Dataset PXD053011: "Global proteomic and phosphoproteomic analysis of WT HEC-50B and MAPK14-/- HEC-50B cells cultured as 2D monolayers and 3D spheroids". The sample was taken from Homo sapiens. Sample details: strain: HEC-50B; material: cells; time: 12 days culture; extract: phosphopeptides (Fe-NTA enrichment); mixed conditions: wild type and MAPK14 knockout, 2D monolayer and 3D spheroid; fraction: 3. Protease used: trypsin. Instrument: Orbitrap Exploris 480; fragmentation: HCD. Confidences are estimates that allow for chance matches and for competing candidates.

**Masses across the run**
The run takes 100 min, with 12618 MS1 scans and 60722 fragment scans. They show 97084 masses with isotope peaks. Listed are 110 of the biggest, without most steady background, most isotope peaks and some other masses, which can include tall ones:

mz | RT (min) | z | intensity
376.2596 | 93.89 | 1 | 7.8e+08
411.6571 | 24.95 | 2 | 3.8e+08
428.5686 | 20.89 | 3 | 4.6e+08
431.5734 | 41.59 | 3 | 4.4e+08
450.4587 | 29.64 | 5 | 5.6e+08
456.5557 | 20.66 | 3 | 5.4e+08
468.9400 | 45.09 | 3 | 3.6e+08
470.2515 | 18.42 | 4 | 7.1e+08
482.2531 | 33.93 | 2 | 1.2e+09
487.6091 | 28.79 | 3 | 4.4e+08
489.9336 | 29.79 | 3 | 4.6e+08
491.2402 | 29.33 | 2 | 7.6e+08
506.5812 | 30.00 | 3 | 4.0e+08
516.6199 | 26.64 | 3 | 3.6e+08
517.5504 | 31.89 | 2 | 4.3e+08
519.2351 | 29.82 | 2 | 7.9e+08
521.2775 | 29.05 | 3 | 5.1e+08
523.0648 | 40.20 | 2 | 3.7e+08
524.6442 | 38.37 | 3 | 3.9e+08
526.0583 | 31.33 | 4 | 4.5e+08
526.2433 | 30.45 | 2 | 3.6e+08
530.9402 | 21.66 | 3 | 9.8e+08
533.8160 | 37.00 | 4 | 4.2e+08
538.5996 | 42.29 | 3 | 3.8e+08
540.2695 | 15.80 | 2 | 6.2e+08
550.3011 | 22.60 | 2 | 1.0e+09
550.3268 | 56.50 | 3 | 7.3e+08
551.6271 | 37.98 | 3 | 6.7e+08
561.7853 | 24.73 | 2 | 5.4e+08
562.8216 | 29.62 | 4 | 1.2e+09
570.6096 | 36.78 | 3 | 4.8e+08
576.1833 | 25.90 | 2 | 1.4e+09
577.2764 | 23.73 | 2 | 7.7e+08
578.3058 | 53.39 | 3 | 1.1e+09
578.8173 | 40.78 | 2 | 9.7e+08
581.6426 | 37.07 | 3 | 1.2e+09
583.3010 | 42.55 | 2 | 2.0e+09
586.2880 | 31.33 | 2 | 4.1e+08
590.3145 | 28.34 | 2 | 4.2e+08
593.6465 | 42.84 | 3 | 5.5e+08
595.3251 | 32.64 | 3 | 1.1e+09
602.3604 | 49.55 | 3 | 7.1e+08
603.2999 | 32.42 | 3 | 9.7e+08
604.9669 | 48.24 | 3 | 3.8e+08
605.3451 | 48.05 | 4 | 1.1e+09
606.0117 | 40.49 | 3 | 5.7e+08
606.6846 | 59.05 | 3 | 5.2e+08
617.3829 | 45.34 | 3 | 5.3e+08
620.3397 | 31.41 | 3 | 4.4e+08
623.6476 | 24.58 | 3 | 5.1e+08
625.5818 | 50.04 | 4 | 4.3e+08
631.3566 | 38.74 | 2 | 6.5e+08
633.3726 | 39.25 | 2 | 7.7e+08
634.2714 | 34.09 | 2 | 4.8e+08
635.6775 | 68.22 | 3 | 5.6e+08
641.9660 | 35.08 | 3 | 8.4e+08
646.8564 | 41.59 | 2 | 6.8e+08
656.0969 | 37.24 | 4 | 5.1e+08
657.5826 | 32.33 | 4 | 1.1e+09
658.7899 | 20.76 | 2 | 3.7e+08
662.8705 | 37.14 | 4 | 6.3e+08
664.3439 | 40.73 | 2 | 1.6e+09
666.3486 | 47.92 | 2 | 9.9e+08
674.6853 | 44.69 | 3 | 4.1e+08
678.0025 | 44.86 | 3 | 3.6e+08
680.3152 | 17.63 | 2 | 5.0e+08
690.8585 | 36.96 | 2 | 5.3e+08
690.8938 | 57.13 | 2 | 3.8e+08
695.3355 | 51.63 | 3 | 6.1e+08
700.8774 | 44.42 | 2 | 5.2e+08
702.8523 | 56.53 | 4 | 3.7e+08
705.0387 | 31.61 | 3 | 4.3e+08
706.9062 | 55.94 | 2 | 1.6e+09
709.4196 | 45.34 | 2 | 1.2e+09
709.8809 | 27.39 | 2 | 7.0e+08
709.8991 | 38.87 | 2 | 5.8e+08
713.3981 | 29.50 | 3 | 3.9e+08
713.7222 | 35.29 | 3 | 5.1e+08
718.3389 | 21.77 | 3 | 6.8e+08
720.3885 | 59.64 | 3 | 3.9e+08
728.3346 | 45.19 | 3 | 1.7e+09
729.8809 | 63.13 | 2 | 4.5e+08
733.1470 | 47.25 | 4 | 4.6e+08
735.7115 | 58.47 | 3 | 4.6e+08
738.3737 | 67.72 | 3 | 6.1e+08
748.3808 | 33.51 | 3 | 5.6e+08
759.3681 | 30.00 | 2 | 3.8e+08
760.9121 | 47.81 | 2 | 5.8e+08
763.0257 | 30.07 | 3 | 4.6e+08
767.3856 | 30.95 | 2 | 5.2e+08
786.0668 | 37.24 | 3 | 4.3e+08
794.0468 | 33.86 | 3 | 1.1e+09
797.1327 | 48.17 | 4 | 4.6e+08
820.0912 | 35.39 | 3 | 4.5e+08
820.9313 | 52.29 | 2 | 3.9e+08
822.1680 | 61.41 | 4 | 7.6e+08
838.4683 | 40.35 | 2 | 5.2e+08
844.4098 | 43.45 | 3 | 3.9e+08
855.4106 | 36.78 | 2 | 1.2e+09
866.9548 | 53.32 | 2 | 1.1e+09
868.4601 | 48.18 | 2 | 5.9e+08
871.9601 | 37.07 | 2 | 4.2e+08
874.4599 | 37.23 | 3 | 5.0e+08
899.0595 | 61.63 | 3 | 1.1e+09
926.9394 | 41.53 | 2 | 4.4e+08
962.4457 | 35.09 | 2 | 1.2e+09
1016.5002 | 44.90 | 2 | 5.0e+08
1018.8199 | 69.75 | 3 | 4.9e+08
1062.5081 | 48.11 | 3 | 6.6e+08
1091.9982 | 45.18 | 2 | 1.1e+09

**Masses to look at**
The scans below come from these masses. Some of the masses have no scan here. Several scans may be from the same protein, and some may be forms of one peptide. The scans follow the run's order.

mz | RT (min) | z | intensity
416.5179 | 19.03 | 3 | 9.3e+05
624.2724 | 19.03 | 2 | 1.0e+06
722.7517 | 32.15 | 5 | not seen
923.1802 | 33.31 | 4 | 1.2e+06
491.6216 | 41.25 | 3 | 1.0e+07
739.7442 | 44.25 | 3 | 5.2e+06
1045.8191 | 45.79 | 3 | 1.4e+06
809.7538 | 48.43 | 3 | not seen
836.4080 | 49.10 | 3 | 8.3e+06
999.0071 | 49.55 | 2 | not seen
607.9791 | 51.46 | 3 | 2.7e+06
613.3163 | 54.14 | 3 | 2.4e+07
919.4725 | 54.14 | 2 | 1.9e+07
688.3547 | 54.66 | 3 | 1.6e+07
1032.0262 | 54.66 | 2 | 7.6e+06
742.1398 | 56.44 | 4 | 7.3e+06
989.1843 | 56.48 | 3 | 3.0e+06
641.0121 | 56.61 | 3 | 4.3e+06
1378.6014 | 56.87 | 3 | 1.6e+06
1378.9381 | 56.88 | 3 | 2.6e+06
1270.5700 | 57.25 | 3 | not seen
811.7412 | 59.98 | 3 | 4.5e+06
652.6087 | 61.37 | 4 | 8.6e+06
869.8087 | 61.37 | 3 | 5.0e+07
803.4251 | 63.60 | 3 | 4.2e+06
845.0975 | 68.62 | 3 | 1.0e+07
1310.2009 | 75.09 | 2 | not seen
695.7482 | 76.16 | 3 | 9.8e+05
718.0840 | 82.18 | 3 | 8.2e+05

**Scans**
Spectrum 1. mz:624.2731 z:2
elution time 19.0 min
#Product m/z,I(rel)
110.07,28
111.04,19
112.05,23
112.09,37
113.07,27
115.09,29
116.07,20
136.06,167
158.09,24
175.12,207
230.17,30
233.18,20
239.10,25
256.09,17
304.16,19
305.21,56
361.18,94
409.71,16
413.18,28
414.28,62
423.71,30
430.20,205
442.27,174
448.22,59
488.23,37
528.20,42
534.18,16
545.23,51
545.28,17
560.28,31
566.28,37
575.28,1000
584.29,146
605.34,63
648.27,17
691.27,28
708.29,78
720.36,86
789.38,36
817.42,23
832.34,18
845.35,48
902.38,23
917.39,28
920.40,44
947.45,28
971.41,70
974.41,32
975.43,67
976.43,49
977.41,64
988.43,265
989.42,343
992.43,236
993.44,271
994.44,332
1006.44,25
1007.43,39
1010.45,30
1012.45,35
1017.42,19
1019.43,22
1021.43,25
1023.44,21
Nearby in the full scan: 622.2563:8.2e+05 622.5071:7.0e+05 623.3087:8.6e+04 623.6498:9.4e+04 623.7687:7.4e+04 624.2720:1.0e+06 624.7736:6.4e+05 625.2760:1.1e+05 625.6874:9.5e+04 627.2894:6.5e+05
Peak labels: 110.07 imm. H, 112.09 imm. R-NH3, 158.09 y1-NH3, 175.12 y1, 304.16 y2, 305.21 intact tag, 361.18 y3, 414.28 a1, 423.71 b5-H3PO4²⁺, 430.20 y4-H3PO4, 442.27 b1, 488.23 b6-H3PO4²⁺, 545.23 y5-H3PO4, 575.28 precursor-H3PO4²⁺, 605.34 b2, 708.29 y6-H3PO4, 720.36 b3, 789.38 b4-H3PO4
ID: (tmtpro)-HYDS(ph)GER
Est. probability: 99%
Close rivals: none

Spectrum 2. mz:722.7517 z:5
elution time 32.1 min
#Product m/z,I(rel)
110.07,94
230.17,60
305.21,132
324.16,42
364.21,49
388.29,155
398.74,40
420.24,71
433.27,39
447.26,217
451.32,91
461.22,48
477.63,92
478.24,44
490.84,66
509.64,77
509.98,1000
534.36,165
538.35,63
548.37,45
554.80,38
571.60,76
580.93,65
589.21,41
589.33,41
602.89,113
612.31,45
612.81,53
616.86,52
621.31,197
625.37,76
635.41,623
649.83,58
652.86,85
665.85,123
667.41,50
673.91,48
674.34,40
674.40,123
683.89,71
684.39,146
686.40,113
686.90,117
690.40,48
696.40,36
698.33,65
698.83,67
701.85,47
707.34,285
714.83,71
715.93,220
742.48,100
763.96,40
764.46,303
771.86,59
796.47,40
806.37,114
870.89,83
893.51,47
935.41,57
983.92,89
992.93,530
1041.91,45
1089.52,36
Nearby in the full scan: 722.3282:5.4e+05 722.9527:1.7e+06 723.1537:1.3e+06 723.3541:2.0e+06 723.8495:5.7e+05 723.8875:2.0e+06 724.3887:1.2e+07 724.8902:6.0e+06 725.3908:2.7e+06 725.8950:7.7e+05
Peak labels: 110.07 imm. H, 305.21 intact tag, 324.16 internal PPE, 420.24 b1, 451.32 y1, 461.22 internal PPEH, 477.63 y7³⁺, 509.98 y8³⁺, 534.36 y4²⁺, 538.35 y2, 554.80 b8-H2O²⁺, 602.89 y5²⁺, 612.31 b9-H2O²⁺, 612.81 b9-H2O²⁺+i, 621.31 b9²⁺, 635.41 y3, 649.83 b10²⁺, 667.41 y6²⁺, 698.33 b11-H2O²⁺, 698.83 b11-NH3²⁺, 707.34 b11²⁺, 715.93 y7²⁺, 764.46 y8²⁺, 771.86 b12²⁺, 796.47 internal PEHK(tmtpro), 806.37 b13-H3PO4²⁺, 870.89 b14-H3PO4²⁺, 893.51 internal PPEHK(tmtpro), 935.41 b15-H3PO4²⁺, 992.93 b16-H3PO4²⁺, 1041.91 b16²⁺
ID: (tmtpro)-DRPHASGTDGDES(ph)EEDPPEHK(tmtpro)PSK(tmtpro)
Est. probability: 95%
Close rivals: none

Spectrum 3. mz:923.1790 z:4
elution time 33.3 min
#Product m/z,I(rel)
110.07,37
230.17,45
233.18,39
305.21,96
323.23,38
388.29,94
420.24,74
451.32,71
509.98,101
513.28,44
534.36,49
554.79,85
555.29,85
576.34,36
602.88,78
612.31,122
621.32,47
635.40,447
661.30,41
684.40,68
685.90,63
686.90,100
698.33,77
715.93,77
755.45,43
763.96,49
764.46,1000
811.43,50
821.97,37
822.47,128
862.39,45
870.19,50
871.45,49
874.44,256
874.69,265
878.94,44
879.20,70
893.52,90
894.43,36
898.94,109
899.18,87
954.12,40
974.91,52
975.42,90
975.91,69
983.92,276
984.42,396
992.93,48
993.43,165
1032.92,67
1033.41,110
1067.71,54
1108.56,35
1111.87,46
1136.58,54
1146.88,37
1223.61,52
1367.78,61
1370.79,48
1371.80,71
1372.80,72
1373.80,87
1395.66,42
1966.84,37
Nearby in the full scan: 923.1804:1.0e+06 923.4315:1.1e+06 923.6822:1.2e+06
Relative to scan 2, this peptide measures about 79.96 Da heavier. The peaks in common include that scan's b1, y1, y3, y4²⁺, y5²⁺, y7²⁺, y8²⁺ and y8³⁺. Shifted by that mass, divided by the ion's charge: that scan's b9²⁺ to 661.30.
Peak labels: 110.07 imm. H, 305.21 intact tag, 420.24 b1, 451.32 y1, 509.98 y8³⁺, 513.28 b7²⁺, 534.36 y4²⁺, 554.79 b8-H3PO4²⁺, 555.29 b8-H3PO4²⁺+i, 576.34 b2, 602.88 y5²⁺, 612.31 b9-H3PO4²⁺, 635.40 y3, 661.30 b9²⁺, 698.33 b11-H3PO4²⁺, 715.93 y7²⁺, 755.45 y8-H2O²⁺, 764.46 y8²⁺, 821.97 y9²⁺, 893.52 internal PPEHK(tmtpro), 1032.92 b16-H3PO4²⁺, 1067.71 y4, 1223.61 b9-H3PO4, 1395.66 b11-H3PO4
ID: (tmtpro)-DRPHASGT(ph)DGDES(ph)EEDPPEHK(tmtpro)PSK(tmtpro)
Est. probability: 75%
Close rivals: (tmtpro)-DRPHAS(ph)GTDGDES(ph)EEDPPEHK(tmtpro)PSK(tmtpro) [25%]
Localization is not certain.

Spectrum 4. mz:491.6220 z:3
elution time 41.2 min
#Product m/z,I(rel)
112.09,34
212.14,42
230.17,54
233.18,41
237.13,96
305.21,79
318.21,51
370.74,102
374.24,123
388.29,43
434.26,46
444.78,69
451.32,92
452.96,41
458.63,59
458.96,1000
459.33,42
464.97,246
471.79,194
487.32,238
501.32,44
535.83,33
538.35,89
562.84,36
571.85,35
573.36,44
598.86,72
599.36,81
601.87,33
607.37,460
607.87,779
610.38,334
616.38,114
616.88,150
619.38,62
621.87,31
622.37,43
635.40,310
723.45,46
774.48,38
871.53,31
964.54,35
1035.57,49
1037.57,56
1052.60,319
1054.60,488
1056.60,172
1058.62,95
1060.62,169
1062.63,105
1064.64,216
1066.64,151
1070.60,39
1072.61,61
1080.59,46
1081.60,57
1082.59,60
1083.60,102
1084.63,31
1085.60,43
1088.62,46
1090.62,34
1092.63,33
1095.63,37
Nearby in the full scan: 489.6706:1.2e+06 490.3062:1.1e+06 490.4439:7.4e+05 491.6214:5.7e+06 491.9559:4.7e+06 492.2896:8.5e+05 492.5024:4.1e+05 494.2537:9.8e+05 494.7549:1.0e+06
Peak labels: 112.09 imm. R-NH3, 305.21 intact tag, 318.21 y3²⁺, 370.74 b4-H3PO4²⁺, 444.78 y5²⁺, 451.32 y1, 458.96 precursor-H3PO4³⁺, 487.32 b2-H3PO4, 501.32 y6²⁺, 538.35 y2, 635.40 y3, 774.48 y4-NH3, 871.53 y5-NH3
ID: (tmtpro)-S(ph)LPRPSK(tmtpro)
Est. probability: 75%
Close rivals: (tmtpro)-S(ph)IPRPSK(tmtpro) [25%]
Leucine and isoleucine cannot be told apart here.

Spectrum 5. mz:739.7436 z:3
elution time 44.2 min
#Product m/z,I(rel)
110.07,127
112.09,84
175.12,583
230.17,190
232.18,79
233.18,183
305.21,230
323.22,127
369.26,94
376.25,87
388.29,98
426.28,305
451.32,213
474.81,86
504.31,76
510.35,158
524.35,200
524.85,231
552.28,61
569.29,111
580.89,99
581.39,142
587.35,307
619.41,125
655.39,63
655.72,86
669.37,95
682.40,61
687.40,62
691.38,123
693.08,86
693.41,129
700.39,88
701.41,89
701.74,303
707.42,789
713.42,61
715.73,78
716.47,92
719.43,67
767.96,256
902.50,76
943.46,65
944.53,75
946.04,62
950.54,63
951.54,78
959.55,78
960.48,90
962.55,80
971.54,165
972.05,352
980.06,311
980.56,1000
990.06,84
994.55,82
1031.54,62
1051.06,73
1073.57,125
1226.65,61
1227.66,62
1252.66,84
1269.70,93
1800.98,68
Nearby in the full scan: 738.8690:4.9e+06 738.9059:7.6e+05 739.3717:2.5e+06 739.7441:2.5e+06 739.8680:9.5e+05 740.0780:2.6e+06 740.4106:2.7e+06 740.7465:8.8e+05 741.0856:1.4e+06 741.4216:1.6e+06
Peak labels: 112.09 imm. R-NH3, 175.12 y1, 305.21 intact tag, 369.26 b1²⁺, 426.28 b2²⁺, 474.81 b3²⁺, 524.35 b4²⁺, 524.85 b4²⁺+i, 580.89 b5²⁺
ID: (tmtpro)-K(tmtpro)NPVISQTGS(ph)WRR
Est. probability: 45%
Close rivals: (tmtpro)-K(tmtpro)NPVIS(ph)QTGSWRR [20%]; (tmtpro)-K(tmtpro)NPVISQT(ph)GSWRR [20%]
Localization is not certain.

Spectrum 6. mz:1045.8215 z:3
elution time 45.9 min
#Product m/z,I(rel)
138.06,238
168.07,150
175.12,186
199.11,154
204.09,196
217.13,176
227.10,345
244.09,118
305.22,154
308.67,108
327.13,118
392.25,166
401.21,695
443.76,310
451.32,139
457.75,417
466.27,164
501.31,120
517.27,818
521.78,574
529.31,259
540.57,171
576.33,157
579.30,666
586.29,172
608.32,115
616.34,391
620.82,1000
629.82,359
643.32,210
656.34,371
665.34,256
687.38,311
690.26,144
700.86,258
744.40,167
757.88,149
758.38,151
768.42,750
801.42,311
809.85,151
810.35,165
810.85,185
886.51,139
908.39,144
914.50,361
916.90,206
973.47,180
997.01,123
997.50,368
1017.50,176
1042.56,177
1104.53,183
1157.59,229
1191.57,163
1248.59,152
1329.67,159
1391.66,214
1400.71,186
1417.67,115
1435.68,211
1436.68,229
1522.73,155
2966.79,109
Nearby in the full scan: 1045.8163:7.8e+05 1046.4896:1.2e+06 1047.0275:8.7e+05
Peak labels: 175.12 y1, 244.09 internal QD, 305.22 intact tag, 308.67 b3²⁺, 392.25 b1, 401.21 b6²⁺, 457.75 b7²⁺, 501.31 a2, 517.27 y5, 521.78 b8²⁺, 529.31 b2, 579.30 b9²⁺, 586.29 y6-H3PO4, 616.34 b3, 620.82 b10-H2O²⁺, 629.82 b10²⁺, 656.34 b11-H2O²⁺, 665.34 b11²⁺, 687.38 b4, 700.86 b12²⁺, 744.40 b5, 757.88 b13²⁺, 758.38 b13²⁺+i, 801.42 b6, 810.85 y16²⁺, 886.51 a7, 914.50 b7, 1017.50 y11-H3PO4, 1042.56 b8, 1104.53 y12-H3PO4, 1157.59 b9, 1191.57 y13-H3PO4, 1329.67 b11, 1400.71 b12, 1435.68 y15-H3PO4, 1436.68 y15-H3PO4+i, 1522.73 y16-H3PO4
ID: (tmtpro)-SHSAGGLQDTAANSPFSSGSSVTS(ph)PSGTR selected as M+1
Est. probability: 95%
Close rivals: none

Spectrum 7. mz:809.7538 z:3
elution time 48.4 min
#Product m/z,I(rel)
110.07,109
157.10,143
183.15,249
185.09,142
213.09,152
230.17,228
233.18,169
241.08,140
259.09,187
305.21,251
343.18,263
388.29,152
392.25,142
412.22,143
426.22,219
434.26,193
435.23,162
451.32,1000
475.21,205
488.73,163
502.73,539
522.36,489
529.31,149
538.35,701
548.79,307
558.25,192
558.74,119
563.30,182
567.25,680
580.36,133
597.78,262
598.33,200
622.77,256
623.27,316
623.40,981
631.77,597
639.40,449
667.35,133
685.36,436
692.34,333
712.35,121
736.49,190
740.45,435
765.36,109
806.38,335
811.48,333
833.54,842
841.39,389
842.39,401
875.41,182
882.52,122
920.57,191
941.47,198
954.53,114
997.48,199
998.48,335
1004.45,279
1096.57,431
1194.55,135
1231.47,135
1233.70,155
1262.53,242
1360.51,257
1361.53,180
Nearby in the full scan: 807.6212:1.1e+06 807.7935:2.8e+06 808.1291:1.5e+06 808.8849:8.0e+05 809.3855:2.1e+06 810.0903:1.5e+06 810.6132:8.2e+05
Peak labels: 110.07 imm. H, 305.21 intact tag, 343.18 b4-H3PO4²⁺, 392.25 b1, 412.22 internal PSLN, 435.23 b6-H3PO4²⁺, 451.32 y1, 475.21 b6-H2O²⁺, 522.36 y2, 529.31 b2, 548.79 b8-H3PO4²⁺, 597.78 b8²⁺, 598.33 b3-H3PO4, 623.40 y3, 685.36 b4-H3PO4, 736.49 y4, 833.54 y5, 920.57 y6, 941.47 y15-NH3²⁺, 1096.57 b8-H3PO4, 1194.55 b8, 1233.70 y9
ID: (tmtpro)-SHS(ph)SPSLNPDTSPITAK(tmtpro)
Est. probability: 50%
Close rivals: (tmtpro)-SHSS(ph)PSLNPDTSPITAK(tmtpro) [45%]
Localization is not certain.

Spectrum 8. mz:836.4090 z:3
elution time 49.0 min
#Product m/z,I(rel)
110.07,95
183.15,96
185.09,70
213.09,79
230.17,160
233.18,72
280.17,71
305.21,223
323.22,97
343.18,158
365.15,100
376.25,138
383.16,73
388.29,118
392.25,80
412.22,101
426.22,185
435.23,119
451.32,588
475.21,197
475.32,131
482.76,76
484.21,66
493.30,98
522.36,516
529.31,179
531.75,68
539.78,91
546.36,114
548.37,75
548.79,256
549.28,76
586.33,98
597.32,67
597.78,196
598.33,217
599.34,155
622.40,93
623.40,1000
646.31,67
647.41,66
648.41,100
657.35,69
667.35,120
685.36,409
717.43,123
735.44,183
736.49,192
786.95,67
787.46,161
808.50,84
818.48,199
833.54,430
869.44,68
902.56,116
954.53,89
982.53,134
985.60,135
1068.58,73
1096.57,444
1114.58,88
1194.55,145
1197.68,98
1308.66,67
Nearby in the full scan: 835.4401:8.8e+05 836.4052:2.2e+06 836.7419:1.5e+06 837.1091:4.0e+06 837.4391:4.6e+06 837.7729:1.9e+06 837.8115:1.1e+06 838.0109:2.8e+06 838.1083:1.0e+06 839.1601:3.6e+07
Peak labels: 110.07 imm. H, 185.09 internal PS, 213.09 internal PD, 305.21 intact tag, 343.18 b4-H3PO4²⁺, 392.25 b1, 412.22 internal PSLN, 435.23 b6-H3PO4²⁺, 451.32 y1, 475.21 b6-H2O²⁺, 484.21 b6²⁺, 522.36 y2, 529.31 b2, 531.75 b7-H2O²⁺, 548.79 b8-H3PO4²⁺, 597.32 b9-H3PO4²⁺, 597.78 b8²⁺, 598.33 b3-H2O, 623.40 y3, 685.36 b4-H3PO4, 736.49 y4, 833.54 y5, 869.44 b6-H3PO4, 902.56 y6-H3PO4, 982.53 b7-H3PO4, 1096.57 b8-H3PO4, 1194.55 b8, 1308.66 b10-H3PO4
ID: (tmtpro)-SHSS(ph)PSLNPDTS(ph)PITAK(tmtpro)
Est. probability: 50%
Close rivals: (tmtpro)-SHS(ph)SPSLNPDTS(ph)PITAK(tmtpro) [45%]
Localization is not certain.

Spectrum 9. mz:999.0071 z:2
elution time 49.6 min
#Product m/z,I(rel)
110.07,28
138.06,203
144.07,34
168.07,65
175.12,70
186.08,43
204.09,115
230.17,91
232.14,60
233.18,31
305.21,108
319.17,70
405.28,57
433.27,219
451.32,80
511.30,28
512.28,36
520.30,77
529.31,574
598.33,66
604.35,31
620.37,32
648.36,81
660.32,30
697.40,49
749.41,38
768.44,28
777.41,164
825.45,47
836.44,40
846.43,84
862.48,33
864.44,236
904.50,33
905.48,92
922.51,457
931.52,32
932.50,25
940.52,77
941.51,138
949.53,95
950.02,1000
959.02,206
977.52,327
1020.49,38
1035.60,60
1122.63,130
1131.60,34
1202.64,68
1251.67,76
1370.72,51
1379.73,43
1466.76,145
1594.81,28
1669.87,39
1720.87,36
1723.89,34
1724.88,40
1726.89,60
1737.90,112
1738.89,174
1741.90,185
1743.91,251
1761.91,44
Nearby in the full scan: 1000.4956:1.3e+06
Peak labels: 175.12 y1, 232.14 y2, 305.21 intact tag, 319.17 y3, 405.28 a1, 433.27 b1, 511.30 y5-H2O, 512.28 y5-NH3, 520.30 b2, 529.31 y5, 598.33 y6-H3PO4, 620.37 a3, 648.36 b3, 697.40 y7-H3PO4, 749.41 a4, 768.44 y8-H3PO4, 777.41 b4, 825.45 y9-H3PO4, 836.44 a5, 846.43 b5-H2O, 864.44 b5, 922.51 y10-H3PO4, 949.53 a6, 950.02 precursor-H3PO4²⁺, 977.52 b6, 1020.49 y10, 1035.60 y11-H3PO4, 1122.63 y12-H3PO4, 1131.60 b8, 1202.64 b9, 1251.67 y13-H3PO4, 1370.72 b11-H3PO4, 1379.73 y14-H3PO4, 1466.76 y15-H3PO4
ID: (tmtpro)-QSQESLPGAVS(ph)PLSGR
Est. probability: 99%
Close rivals: none

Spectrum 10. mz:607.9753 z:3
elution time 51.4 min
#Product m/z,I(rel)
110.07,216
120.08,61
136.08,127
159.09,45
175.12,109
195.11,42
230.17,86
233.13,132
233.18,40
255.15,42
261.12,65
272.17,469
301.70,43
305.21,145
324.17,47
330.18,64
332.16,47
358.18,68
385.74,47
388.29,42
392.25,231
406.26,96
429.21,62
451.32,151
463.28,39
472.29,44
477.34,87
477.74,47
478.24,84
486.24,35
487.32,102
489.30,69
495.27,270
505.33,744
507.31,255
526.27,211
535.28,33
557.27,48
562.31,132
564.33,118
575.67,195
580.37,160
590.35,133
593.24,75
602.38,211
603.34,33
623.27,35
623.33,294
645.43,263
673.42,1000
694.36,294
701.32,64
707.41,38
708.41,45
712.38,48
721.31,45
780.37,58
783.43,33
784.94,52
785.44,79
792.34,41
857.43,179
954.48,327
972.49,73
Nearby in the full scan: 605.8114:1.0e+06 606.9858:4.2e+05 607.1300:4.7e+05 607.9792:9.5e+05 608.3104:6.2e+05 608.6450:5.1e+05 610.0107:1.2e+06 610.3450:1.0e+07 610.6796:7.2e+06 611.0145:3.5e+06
Peak labels: 136.08 imm. Y, 175.12 y1, 195.11 internal PP, 233.13 internal PY-CO, 255.15 y2-NH3, 261.12 internal PY, 272.17 y2, 305.21 intact tag, 332.16 internal PYA, 358.18 internal PPY, 392.25 b1, 429.21 y9-H3PO4²⁺, 477.34 a2, 477.74 y10-H3PO4²⁺, 486.24 internal PPYAG, 487.32 b2-H2O, 495.27 y5-H3PO4, 505.33 b2, 526.27 y11-H3PO4²⁺, 557.27 internal PPYAGA, 593.24 y5, 602.38 b3, 623.33 y7-H3PO4, 645.43 a4, 673.42 b4, 694.36 y8-H3PO4, 721.31 y7, 792.34 y8, 857.43 y9-H3PO4, 954.48 y10-H3PO4
ID: (tmtpro)-SLPAPPYAGAPGS(ph)PR
Est. probability: 90%
Close rivals: none

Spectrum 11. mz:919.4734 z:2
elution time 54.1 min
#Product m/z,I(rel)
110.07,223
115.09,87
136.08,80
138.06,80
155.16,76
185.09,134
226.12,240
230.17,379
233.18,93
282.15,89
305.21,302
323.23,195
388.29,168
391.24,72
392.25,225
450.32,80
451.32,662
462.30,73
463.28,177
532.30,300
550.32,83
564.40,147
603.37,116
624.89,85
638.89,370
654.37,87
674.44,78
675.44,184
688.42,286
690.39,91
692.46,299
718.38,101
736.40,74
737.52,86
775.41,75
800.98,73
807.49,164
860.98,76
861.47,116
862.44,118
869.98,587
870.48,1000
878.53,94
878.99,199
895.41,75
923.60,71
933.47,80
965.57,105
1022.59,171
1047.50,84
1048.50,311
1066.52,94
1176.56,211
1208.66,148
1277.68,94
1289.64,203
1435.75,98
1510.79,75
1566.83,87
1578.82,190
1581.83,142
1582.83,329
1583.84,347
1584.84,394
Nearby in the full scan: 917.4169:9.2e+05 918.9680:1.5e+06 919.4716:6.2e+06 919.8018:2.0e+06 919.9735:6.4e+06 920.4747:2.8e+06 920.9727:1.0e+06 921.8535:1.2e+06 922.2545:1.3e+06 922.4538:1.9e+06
Peak labels: 305.21 intact tag, 392.25 b1, 451.32 y1, 463.28 b2, 532.30 b3-H3PO4, 564.40 y2, 675.44 y3-NH3, 692.46 y3, 718.38 b4-H3PO4, 775.41 b5-H3PO4, 807.49 y4, 862.44 b6-H3PO4, 870.48 precursor-H3PO4²⁺, 878.53 y5, 933.47 b7-H3PO4, 965.57 y6, 1022.59 y7, 1048.50 b8-H3PO4, 1176.56 b9-H3PO4, 1208.66 y8, 1277.68 y9-H3PO4, 1289.64 b10-H3PO4
ID: (tmtpro)-SAS(ph)WGSADQLK(tmtpro)
Est. probability: 99%
Close rivals: none

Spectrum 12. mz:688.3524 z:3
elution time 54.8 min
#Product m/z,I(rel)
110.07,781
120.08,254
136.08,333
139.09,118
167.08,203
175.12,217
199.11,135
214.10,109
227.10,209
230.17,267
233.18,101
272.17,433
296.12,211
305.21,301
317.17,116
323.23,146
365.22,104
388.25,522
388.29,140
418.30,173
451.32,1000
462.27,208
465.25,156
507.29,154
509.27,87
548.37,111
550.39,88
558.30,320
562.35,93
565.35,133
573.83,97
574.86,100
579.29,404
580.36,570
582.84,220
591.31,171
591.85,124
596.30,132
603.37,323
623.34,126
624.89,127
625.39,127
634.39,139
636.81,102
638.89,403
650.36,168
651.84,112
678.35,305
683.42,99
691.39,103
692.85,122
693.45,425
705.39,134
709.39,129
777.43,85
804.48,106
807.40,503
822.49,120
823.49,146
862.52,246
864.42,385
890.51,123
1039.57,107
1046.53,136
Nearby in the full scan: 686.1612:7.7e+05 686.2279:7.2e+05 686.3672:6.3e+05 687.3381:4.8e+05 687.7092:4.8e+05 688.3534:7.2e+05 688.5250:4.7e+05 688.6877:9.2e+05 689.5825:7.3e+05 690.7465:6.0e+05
Peak labels: 305.21 intact tag, 451.32 y1, 465.25 b1, 562.35 y2-H2O, 579.29 b2, 580.36 y2, 591.31 y7-H2O²⁺, 650.36 a3, 678.35 b3, 693.45 y3, 804.48 y4-H2O, 807.40 b4, 822.49 y4, 864.42 b5, 1046.53 b7-H3PO4
ID: (tmtpro)-C(cam)NVEGIS(ph)PELEK(tmtpro)
Est. probability: 99%
Close rivals: none

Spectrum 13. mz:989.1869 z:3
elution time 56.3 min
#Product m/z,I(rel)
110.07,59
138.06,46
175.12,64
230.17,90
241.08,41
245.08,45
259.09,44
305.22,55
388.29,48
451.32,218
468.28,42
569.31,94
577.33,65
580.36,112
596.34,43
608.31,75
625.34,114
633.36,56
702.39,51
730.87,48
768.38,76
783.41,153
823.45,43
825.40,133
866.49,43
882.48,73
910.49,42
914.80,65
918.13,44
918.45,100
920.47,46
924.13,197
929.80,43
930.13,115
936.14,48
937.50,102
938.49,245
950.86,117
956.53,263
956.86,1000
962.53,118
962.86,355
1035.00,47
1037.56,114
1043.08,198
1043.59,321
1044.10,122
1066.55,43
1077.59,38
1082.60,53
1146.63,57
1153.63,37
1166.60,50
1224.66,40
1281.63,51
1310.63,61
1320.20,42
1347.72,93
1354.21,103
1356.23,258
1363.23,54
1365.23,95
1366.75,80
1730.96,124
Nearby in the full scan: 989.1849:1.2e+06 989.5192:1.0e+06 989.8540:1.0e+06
Peak labels: 110.07 imm. H, 175.12 y1, 305.22 intact tag, 569.31 b8-H3PO4²⁺, 577.33 b3, 608.31 y7-NH3, 625.34 y7, 783.41 b5-H3PO4, 882.48 y10, 956.53 precursor-H3PO4³⁺, 1043.08 y23²⁺, 1043.59 y23²⁺+i, 1077.59 y24-H3PO4²⁺, 1082.60 y12, 1153.63 y13, 1224.66 y14, 1366.75 y16, 1730.96 y20
ID: (tmtpro)-GSQHS(ph)PTRPPVAAAAASLGSLPGPGAAR
Est. probability: 90%
Close rivals: none

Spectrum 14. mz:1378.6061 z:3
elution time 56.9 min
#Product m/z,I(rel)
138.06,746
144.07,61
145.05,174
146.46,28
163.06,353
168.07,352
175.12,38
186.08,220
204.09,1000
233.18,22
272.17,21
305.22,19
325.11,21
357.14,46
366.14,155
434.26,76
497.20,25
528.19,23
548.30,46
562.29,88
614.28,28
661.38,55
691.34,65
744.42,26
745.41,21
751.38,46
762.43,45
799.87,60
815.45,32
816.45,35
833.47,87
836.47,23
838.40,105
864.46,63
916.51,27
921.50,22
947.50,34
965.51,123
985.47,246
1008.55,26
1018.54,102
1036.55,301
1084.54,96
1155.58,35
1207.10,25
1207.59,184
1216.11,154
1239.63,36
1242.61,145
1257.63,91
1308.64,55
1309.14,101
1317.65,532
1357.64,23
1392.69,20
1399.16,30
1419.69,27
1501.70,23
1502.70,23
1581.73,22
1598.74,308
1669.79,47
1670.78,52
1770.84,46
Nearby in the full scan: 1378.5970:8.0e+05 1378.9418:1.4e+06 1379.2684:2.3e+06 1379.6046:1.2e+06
Peak labels: 138.06 HexNAc fragment, 144.07 HexNAc fragment, 168.07 HexNAc-2H2O, 175.12 y1, 186.08 HexNAc-H2O, 204.09 HexNAc, 305.22 intact tag, 357.14 internal PGSD, 366.14 HexHexNAc, 528.19 Hex2HexNAc, 548.30 b2, 562.29 y5, 661.38 b3, 691.34 y6, 744.42 b4-H2O, 745.41 b4-NH3, 762.43 b4, 799.87 y15²⁺, 815.45 b5-H2O, 816.45 b5-NH3, 833.47 b5, 838.40 y7, 985.47 y8, 1084.54 y9, 1155.58 y10, 1216.11 Y0²⁺, 1242.61 y11, 1317.65 Y1²⁺, 1357.64 y12, 1501.70 y14, 1502.70 y14+i, 1598.74 y15, 1669.79 y16, 1670.78 y16+i, 1770.84 y17
ID: (tmtpro)-EN(HexNAc2Hex8)LTAPGSDSAVFFEQGTTR
Est. probability: 90%
Close rivals: none

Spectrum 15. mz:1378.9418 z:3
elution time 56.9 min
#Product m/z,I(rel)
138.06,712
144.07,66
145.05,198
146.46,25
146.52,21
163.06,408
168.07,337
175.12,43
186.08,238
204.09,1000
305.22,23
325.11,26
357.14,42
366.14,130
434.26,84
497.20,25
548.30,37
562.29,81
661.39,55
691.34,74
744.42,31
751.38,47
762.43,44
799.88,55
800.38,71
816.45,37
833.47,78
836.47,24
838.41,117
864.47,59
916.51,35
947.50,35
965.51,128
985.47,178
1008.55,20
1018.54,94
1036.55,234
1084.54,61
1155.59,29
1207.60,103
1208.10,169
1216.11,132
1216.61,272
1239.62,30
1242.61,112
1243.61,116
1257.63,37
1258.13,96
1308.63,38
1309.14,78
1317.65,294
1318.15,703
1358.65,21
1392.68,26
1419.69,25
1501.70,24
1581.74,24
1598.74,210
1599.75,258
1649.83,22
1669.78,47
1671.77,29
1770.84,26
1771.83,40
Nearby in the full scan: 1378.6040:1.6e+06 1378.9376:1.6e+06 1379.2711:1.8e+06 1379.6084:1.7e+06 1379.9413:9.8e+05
Peak labels: 138.06 HexNAc fragment, 144.07 HexNAc fragment, 168.07 HexNAc-2H2O, 175.12 y1, 186.08 HexNAc-H2O, 204.09 HexNAc, 305.22 intact tag, 357.14 internal PGSD, 366.14 HexHexNAc, 548.30 b2, 562.29 y5, 661.39 b3, 691.34 y6, 744.42 b4-H2O, 762.43 b4, 799.88 y15²⁺, 800.38 y15²⁺+i, 816.45 b5-NH3, 833.47 b5, 838.41 y7, 985.47 y8, 1084.54 y9, 1155.59 y10, 1216.11 Y0²⁺, 1216.61 Y0²⁺+i, 1242.61 y11, 1243.61 y11+i, 1317.65 Y1²⁺, 1318.15 Y1²⁺+i, 1501.70 y14, 1598.74 y15, 1599.75 y15+i, 1669.78 y16, 1770.84 y17, 1771.83 y17+i
ID: (tmtpro)-EN(HexNAc2Hex8)LTAPGSDSAVFFEQGTTR selected as M+1
Est. probability: 90%
Close rivals: none

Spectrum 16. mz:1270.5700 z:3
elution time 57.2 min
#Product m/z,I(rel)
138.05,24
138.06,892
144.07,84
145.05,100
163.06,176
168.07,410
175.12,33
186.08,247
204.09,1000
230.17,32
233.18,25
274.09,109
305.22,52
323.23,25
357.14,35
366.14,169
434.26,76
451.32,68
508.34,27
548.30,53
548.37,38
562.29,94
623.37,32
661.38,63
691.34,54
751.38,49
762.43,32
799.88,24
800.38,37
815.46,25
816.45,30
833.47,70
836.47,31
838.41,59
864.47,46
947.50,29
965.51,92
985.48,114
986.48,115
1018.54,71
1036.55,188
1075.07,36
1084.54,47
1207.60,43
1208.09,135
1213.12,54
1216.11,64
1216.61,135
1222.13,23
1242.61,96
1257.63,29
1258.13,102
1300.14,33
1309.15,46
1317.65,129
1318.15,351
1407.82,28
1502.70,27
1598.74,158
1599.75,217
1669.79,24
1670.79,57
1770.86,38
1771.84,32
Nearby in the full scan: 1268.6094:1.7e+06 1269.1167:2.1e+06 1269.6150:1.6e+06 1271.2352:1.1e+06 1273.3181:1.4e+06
Peak labels: 138.06 HexNAc fragment, 144.07 HexNAc fragment, 168.07 HexNAc-2H2O, 175.12 y1, 186.08 HexNAc-H2O, 204.09 HexNAc, 305.22 intact tag, 357.14 internal PGSD, 366.14 HexHexNAc, 434.26 b1, 548.30 b2, 562.29 y5, 661.38 b3, 691.34 y6, 762.43 b4, 799.88 y15²⁺, 800.38 y15²⁺+i, 815.46 b5-H2O, 816.45 b5-NH3, 833.47 b5, 838.41 y7, 985.48 y8, 986.48 y8+i, 1084.54 y9, 1216.11 Y0²⁺, 1216.61 Y0²⁺+i, 1242.61 y11, 1317.65 Y1²⁺, 1318.15 Y1²⁺+i, 1598.74 y15, 1599.75 y15+i, 1669.79 y16
ID: (tmtpro)-ENLTAPGSDSAVFFEQGTTR carrying about 1378 Da of N-glycan of unsettled composition
Est. probability: 90%
Close rivals: none

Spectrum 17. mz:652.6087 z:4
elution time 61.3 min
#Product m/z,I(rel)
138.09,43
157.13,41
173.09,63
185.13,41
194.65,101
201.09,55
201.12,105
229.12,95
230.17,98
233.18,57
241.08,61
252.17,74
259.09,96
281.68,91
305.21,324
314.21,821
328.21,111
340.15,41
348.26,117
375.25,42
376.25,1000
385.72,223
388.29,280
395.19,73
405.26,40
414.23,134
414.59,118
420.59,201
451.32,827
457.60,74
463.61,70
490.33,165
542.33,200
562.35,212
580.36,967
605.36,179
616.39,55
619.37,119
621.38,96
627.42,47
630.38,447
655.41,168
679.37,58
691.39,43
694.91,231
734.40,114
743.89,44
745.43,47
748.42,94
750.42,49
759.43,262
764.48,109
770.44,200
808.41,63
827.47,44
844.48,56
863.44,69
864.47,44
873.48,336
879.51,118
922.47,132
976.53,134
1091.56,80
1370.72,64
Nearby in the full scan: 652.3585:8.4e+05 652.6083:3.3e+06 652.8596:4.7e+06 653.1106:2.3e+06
Peak labels: 157.13 internal LA-CO, 173.09 internal AE-CO, 185.13 internal LA, 201.09 internal AE, 201.12 internal ID-CO, 229.12 internal ID, 241.08 internal EE-H2O, 259.09 internal EE, 281.68 y2-H2O²⁺, 305.21 intact tag, 348.26 a1, 376.25 b1, 451.32 y1, 490.33 internal GK(tmtpro), 542.33 b3-H3PO4, 562.35 y2-H2O, 580.36 y2, 605.36 internal DGK(tmtpro), 619.37 internal GK(tmtpro)E, 630.38 b7-H3PO4²⁺, 655.41 b4-H3PO4, 679.37 b7²⁺, 691.39 internal K(tmtpro)EE, 694.91 b8-H3PO4²⁺, 734.40 internal DGK(tmtpro)E, 743.89 b8²⁺, 748.42 internal GK(tmtpro)EE, 759.43 b9-H3PO4²⁺, 764.48 y4, 770.44 b5-H3PO4, 808.41 b9²⁺, 873.48 b11-H3PO4²⁺, 879.51 y5, 922.47 b11²⁺
ID: (tmtpro)-APS(ph)IDGK(tmtpro)EELDLAEK(tmtpro)
Est. probability: 99%
Close rivals: none

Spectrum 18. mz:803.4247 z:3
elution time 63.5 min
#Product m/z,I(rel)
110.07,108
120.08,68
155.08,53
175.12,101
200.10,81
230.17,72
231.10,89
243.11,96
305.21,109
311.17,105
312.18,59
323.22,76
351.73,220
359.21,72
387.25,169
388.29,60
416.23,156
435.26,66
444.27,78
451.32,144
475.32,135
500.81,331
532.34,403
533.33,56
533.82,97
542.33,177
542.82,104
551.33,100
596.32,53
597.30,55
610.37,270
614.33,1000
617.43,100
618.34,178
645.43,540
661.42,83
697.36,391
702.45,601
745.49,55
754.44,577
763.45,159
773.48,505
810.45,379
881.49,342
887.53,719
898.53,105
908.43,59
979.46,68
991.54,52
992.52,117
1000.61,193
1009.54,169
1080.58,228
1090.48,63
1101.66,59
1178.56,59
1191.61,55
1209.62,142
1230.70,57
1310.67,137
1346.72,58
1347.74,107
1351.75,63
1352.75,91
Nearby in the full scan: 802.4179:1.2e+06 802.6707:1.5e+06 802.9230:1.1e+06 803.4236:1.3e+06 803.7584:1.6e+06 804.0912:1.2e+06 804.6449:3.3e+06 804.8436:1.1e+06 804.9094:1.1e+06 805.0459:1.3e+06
Peak labels: 155.08 internal GP, 175.12 y1, 200.10 y4-NH3²⁺, 231.10 internal TE, 243.11 internal GAN, 305.21 intact tag, 359.21 y3, 416.23 y4, 475.32 b2, 532.34 b3, 596.32 y6-H2O, 597.30 y6-NH3, 614.33 y6, 617.43 a4, 645.43 b4, 697.36 y7-H3PO4, 702.45 b5, 745.49 a6, 773.48 b6, 810.45 y8-H3PO4, 881.49 y9-H3PO4, 887.53 b7, 908.43 y8, 979.46 y9, 1000.61 b8, 1009.54 y10-H3PO4, 1080.58 y11-H3PO4, 1101.66 b9, 1178.56 y11, 1209.62 y12-H3PO4, 1230.70 b10, 1310.67 y13-H3PO4
ID: (tmtpro)-GLGLGANLTEAQALT(ph)PTGPSR
Est. probability: 99%
Close rivals: none

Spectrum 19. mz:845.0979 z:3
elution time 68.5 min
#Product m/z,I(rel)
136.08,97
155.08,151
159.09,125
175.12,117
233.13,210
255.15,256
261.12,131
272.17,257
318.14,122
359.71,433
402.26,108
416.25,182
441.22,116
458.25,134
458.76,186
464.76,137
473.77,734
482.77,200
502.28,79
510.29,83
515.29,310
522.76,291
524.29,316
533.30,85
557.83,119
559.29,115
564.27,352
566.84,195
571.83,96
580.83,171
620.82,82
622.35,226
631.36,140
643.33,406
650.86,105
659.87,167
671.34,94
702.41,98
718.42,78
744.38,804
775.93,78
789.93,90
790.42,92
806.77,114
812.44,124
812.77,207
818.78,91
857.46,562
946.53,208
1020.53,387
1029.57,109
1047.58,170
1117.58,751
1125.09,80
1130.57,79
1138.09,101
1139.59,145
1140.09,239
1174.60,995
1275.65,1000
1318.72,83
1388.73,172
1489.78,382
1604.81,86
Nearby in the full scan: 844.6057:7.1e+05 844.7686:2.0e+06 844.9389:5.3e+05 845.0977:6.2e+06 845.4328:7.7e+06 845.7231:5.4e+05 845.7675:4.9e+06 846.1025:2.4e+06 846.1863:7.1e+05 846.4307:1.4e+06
Peak labels: 136.08 imm. Y, 155.08 internal GP, 159.09 imm. W, 175.12 y1, 233.13 internal PY-CO, 255.15 y2-NH3, 261.12 internal PY, 272.17 y2, 318.14 internal GPY, 359.71 b4-H3PO4²⁺, 416.25 b5-H3PO4²⁺, 441.22 y3-NH3, 458.25 y3, 473.77 b6-H3PO4²⁺, 522.76 b6²⁺, 524.29 b7-H3PO4²⁺, 559.29 y9²⁺, 564.27 b7-H2O²⁺, 580.83 b8-H3PO4²⁺, 620.82 b8-H2O²⁺, 631.36 b9-H3PO4²⁺, 643.33 y5, 659.87 b10-H3PO4²⁺, 671.34 b9-H2O²⁺, 718.42 b4-H3PO4, 744.38 y6, 789.93 b12-H3PO4²⁺, 812.44 precursor-H3PO4³⁺, 812.77 precursor-H3PO4³⁺+i, 857.46 y7, 946.53 b6-H3PO4, 1020.53 y8, 1047.58 b7-H3PO4, 1117.58 y9, 1174.60 y10, 1275.65 y11, 1318.72 b10-H3PO4, 1388.73 y12, 1489.78 y13, 1604.81 y14
ID: (tmtpro)-RTSS(ph)LDTITGPYLTGQWPR
Est. probability: 75%
Close rivals: (tmtpro)-RTS(ph)SLDTITGPYLTGQWPR [15%]
Localization is not certain.

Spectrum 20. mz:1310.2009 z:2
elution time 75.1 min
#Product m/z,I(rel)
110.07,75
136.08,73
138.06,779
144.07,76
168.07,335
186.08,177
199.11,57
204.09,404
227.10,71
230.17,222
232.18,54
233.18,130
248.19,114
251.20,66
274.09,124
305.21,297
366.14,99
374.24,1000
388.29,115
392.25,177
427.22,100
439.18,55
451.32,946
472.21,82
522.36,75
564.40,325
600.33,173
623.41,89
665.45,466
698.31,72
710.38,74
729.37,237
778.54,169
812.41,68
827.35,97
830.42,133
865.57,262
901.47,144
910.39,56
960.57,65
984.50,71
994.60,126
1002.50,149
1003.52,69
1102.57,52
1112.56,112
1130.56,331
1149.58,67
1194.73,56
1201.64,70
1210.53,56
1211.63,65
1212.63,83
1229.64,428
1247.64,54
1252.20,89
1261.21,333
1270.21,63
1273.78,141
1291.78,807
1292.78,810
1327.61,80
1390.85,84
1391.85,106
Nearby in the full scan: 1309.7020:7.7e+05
Peak labels: 199.11 internal PE-CO, 227.10 internal PE, 305.21 intact tag, 427.22 internal PSLE, 451.32 y1, 472.21 b1, 564.40 y2, 600.33 b3-H3PO4, 665.45 y3, 698.31 b3, 729.37 b4-H3PO4, 778.54 y4, 827.35 b4, 830.42 b5-H3PO4, 865.57 y5, 901.47 b6-H3PO4, 910.39 b5-H2O, 994.60 y6, 1002.50 b7-H3PO4, 1130.56 b8-H3PO4, 1194.73 y8, 1210.53 b8-H2O, 1229.64 b9-H3PO4, 1273.78 y9-H2O, 1291.78 y9, 1292.78 y9+i, 1327.61 b9, 1390.85 y10, 1391.85 y10+i
ID: (tmtpro)-S(ph)PEETATQVPSLESLTLK(tmtpro) selected as M+1
Est. probability: 99%
Close rivals: none

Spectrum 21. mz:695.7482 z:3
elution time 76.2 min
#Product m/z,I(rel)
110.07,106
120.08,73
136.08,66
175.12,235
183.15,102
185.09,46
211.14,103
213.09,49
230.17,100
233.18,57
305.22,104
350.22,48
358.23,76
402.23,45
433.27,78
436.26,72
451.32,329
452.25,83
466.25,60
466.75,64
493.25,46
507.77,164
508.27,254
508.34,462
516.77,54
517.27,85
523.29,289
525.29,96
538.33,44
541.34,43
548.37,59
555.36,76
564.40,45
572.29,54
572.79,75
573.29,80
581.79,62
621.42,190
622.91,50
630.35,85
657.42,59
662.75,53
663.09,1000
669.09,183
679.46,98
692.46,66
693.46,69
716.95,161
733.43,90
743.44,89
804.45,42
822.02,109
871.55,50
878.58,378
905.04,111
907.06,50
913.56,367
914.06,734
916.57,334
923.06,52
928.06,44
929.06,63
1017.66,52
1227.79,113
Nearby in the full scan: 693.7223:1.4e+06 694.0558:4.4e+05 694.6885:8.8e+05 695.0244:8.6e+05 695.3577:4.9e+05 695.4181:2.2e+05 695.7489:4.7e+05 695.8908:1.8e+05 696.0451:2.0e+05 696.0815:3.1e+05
Peak labels: none
ID: unassigned

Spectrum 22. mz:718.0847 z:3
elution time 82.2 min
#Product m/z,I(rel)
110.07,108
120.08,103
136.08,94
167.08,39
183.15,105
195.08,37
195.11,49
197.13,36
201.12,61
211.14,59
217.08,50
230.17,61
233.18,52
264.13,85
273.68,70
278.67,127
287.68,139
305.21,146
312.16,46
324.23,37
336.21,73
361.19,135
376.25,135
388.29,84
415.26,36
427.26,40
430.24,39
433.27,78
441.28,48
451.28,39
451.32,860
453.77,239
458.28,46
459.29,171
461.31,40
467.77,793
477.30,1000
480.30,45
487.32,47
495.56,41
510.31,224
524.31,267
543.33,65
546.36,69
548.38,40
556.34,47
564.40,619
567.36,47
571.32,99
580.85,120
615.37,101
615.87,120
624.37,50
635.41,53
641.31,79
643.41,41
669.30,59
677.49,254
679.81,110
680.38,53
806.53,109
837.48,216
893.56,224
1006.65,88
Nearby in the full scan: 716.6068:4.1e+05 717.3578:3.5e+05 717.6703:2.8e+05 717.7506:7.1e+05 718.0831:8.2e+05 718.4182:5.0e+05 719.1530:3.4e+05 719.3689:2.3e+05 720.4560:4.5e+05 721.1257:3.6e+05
Peak labels: 183.15 internal PL-CO, 195.11 internal PP, 201.12 internal LS, 211.14 internal PL, 217.08 internal SE, 305.21 intact tag, 324.23 internal PLL, 376.25 b1, 451.32 y1, 459.29 b2-H2O, 477.30 b2, 546.36 a3, 556.34 b3-H2O, 564.40 y2, 643.41 y9-H3PO4²⁺, 669.30 internal PPPS(ph)PL, 677.49 y3, 806.53 y4, 837.48 b6-H3PO4, 893.56 y5, 1006.65 y6
ID: (tmtpro)-ATPPPS(ph)PLLSELLK(tmtpro) selected as M+1
Est. probability: 99%
Close rivals: none

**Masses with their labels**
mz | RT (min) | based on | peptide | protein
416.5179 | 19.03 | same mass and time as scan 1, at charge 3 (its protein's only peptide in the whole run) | (tmtpro)-HYDS(ph)GER | PAAT (rests on one peptide)
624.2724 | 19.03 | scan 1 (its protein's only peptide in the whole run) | (tmtpro)-HYDS(ph)GER | PAAT (rests on one peptide)
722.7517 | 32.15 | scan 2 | (tmtpro)-DRPHASGTDGDES(ph)EEDPPEHK(tmtpro)PSK(tmtpro) | TGS1
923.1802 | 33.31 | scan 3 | (tmtpro)-DRPHASGT(ph)DGDES(ph)EEDPPEHK(tmtpro)PSK(tmtpro) (site uncertain) | TGS1
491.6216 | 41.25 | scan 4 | (tmtpro)-S(ph)LPRPSK(tmtpro) (I or L uncertain) | NAV2 (or a close relative)
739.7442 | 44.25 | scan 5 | (tmtpro)-K(tmtpro)NPVISQTGS(ph)WRR (site uncertain) | NAV2
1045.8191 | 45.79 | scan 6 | (tmtpro)-SHSAGGLQDTAANSPFSSGSSVTS(ph)PSGTR selected as M+1 | NAV2
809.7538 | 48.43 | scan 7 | (tmtpro)-SHS(ph)SPSLNPDTSPITAK(tmtpro) (site uncertain) | PSD3
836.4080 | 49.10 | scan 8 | (tmtpro)-SHSS(ph)PSLNPDTS(ph)PITAK(tmtpro) (site uncertain) | PSD3
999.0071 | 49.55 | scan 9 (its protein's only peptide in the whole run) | (tmtpro)-QSQESLPGAVS(ph)PLSGR | ANKRD34A (rests on one peptide)
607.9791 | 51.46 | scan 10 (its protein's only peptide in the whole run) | (tmtpro)-SLPAPPYAGAPGS(ph)PR | ANKRD34A (rests on one peptide)
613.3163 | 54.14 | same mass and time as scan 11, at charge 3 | (tmtpro)-SAS(ph)WGSADQLK(tmtpro) | GLCCI1
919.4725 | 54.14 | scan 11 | (tmtpro)-SAS(ph)WGSADQLK(tmtpro) | GLCCI1
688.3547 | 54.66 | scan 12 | (tmtpro)-C(cam)NVEGIS(ph)PELEK(tmtpro) | GLCCI1
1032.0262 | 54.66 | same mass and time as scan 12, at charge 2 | (tmtpro)-C(cam)NVEGIS(ph)PELEK(tmtpro) | GLCCI1
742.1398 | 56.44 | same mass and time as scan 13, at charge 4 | (tmtpro)-GSQHS(ph)PTRPPVAAAAASLGSLPGPGAAR | GLCCI1
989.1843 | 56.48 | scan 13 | (tmtpro)-GSQHS(ph)PTRPPVAAAAASLGSLPGPGAAR | GLCCI1
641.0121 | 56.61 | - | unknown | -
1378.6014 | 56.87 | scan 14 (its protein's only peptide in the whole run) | (tmtpro)-EN(HexNAc2Hex8)LTAPGSDSAVFFEQGTTR | CP (rests on one peptide)
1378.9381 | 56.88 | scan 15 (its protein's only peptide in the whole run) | (tmtpro)-EN(HexNAc2Hex8)LTAPGSDSAVFFEQGTTR selected as M+1 | CP (rests on one peptide)
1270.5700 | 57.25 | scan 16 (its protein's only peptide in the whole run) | (tmtpro)-ENLTAPGSDSAVFFEQGTTR plus an N-glycan near 1378 Da; its composition is open | CP (rests on one peptide)
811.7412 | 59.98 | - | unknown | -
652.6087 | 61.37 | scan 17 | (tmtpro)-APS(ph)IDGK(tmtpro)EELDLAEK(tmtpro) | BRD8 (or a close relative)
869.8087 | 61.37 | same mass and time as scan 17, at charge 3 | (tmtpro)-APS(ph)IDGK(tmtpro)EELDLAEK(tmtpro) | BRD8 (or a close relative)
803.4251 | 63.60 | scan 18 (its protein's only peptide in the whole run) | (tmtpro)-GLGLGANLTEAQALT(ph)PTGPSR | GPKOW (rests on one peptide)
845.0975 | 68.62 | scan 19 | (tmtpro)-RTSS(ph)LDTITGPYLTGQWPR (site uncertain) | GLCCI1
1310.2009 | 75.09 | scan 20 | (tmtpro)-S(ph)PEETATQVPSLESLTLK(tmtpro) selected as M+1 | CHD8
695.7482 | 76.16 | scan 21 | unknown | -
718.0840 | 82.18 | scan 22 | (tmtpro)-ATPPPS(ph)PLLSELLK(tmtpro) selected as M+1 | BRD8 (or a close relative)

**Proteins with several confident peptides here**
- Scans 4, 5 and 6: 3 peptides of Neuron navigator 2 (NAV2, Q8IVL1). These scans cover residues 1050-1062, 1215-1221 and 1536-1564 of its 2488 residues. 1 of the peptides could also come from a close relative.
- Scans 9 and 10: 2 peptides of Ankyrin repeat domain-containing protein 34A (ANKRD34A, Q69YU3). These scans cover residues 382-397 and 449-463 of its 496 residues.
- Scans 11, 12, 13 and 19: 4 peptides of Glucocorticoid-induced transcript 1 protein (GLCCI1, Q86VQ1). These scans cover residues 75-102, 169-187, 221-231 and 297-308 of its 547 residues.
- Scans 17 and 22: 2 peptides of Isoform 2 of Bromodomain-containing protein 8 (BRD8, Q9H0E9-2). These scans cover residues 263-276 and 458-472 of its 951 residues. Each could also come from a close relative.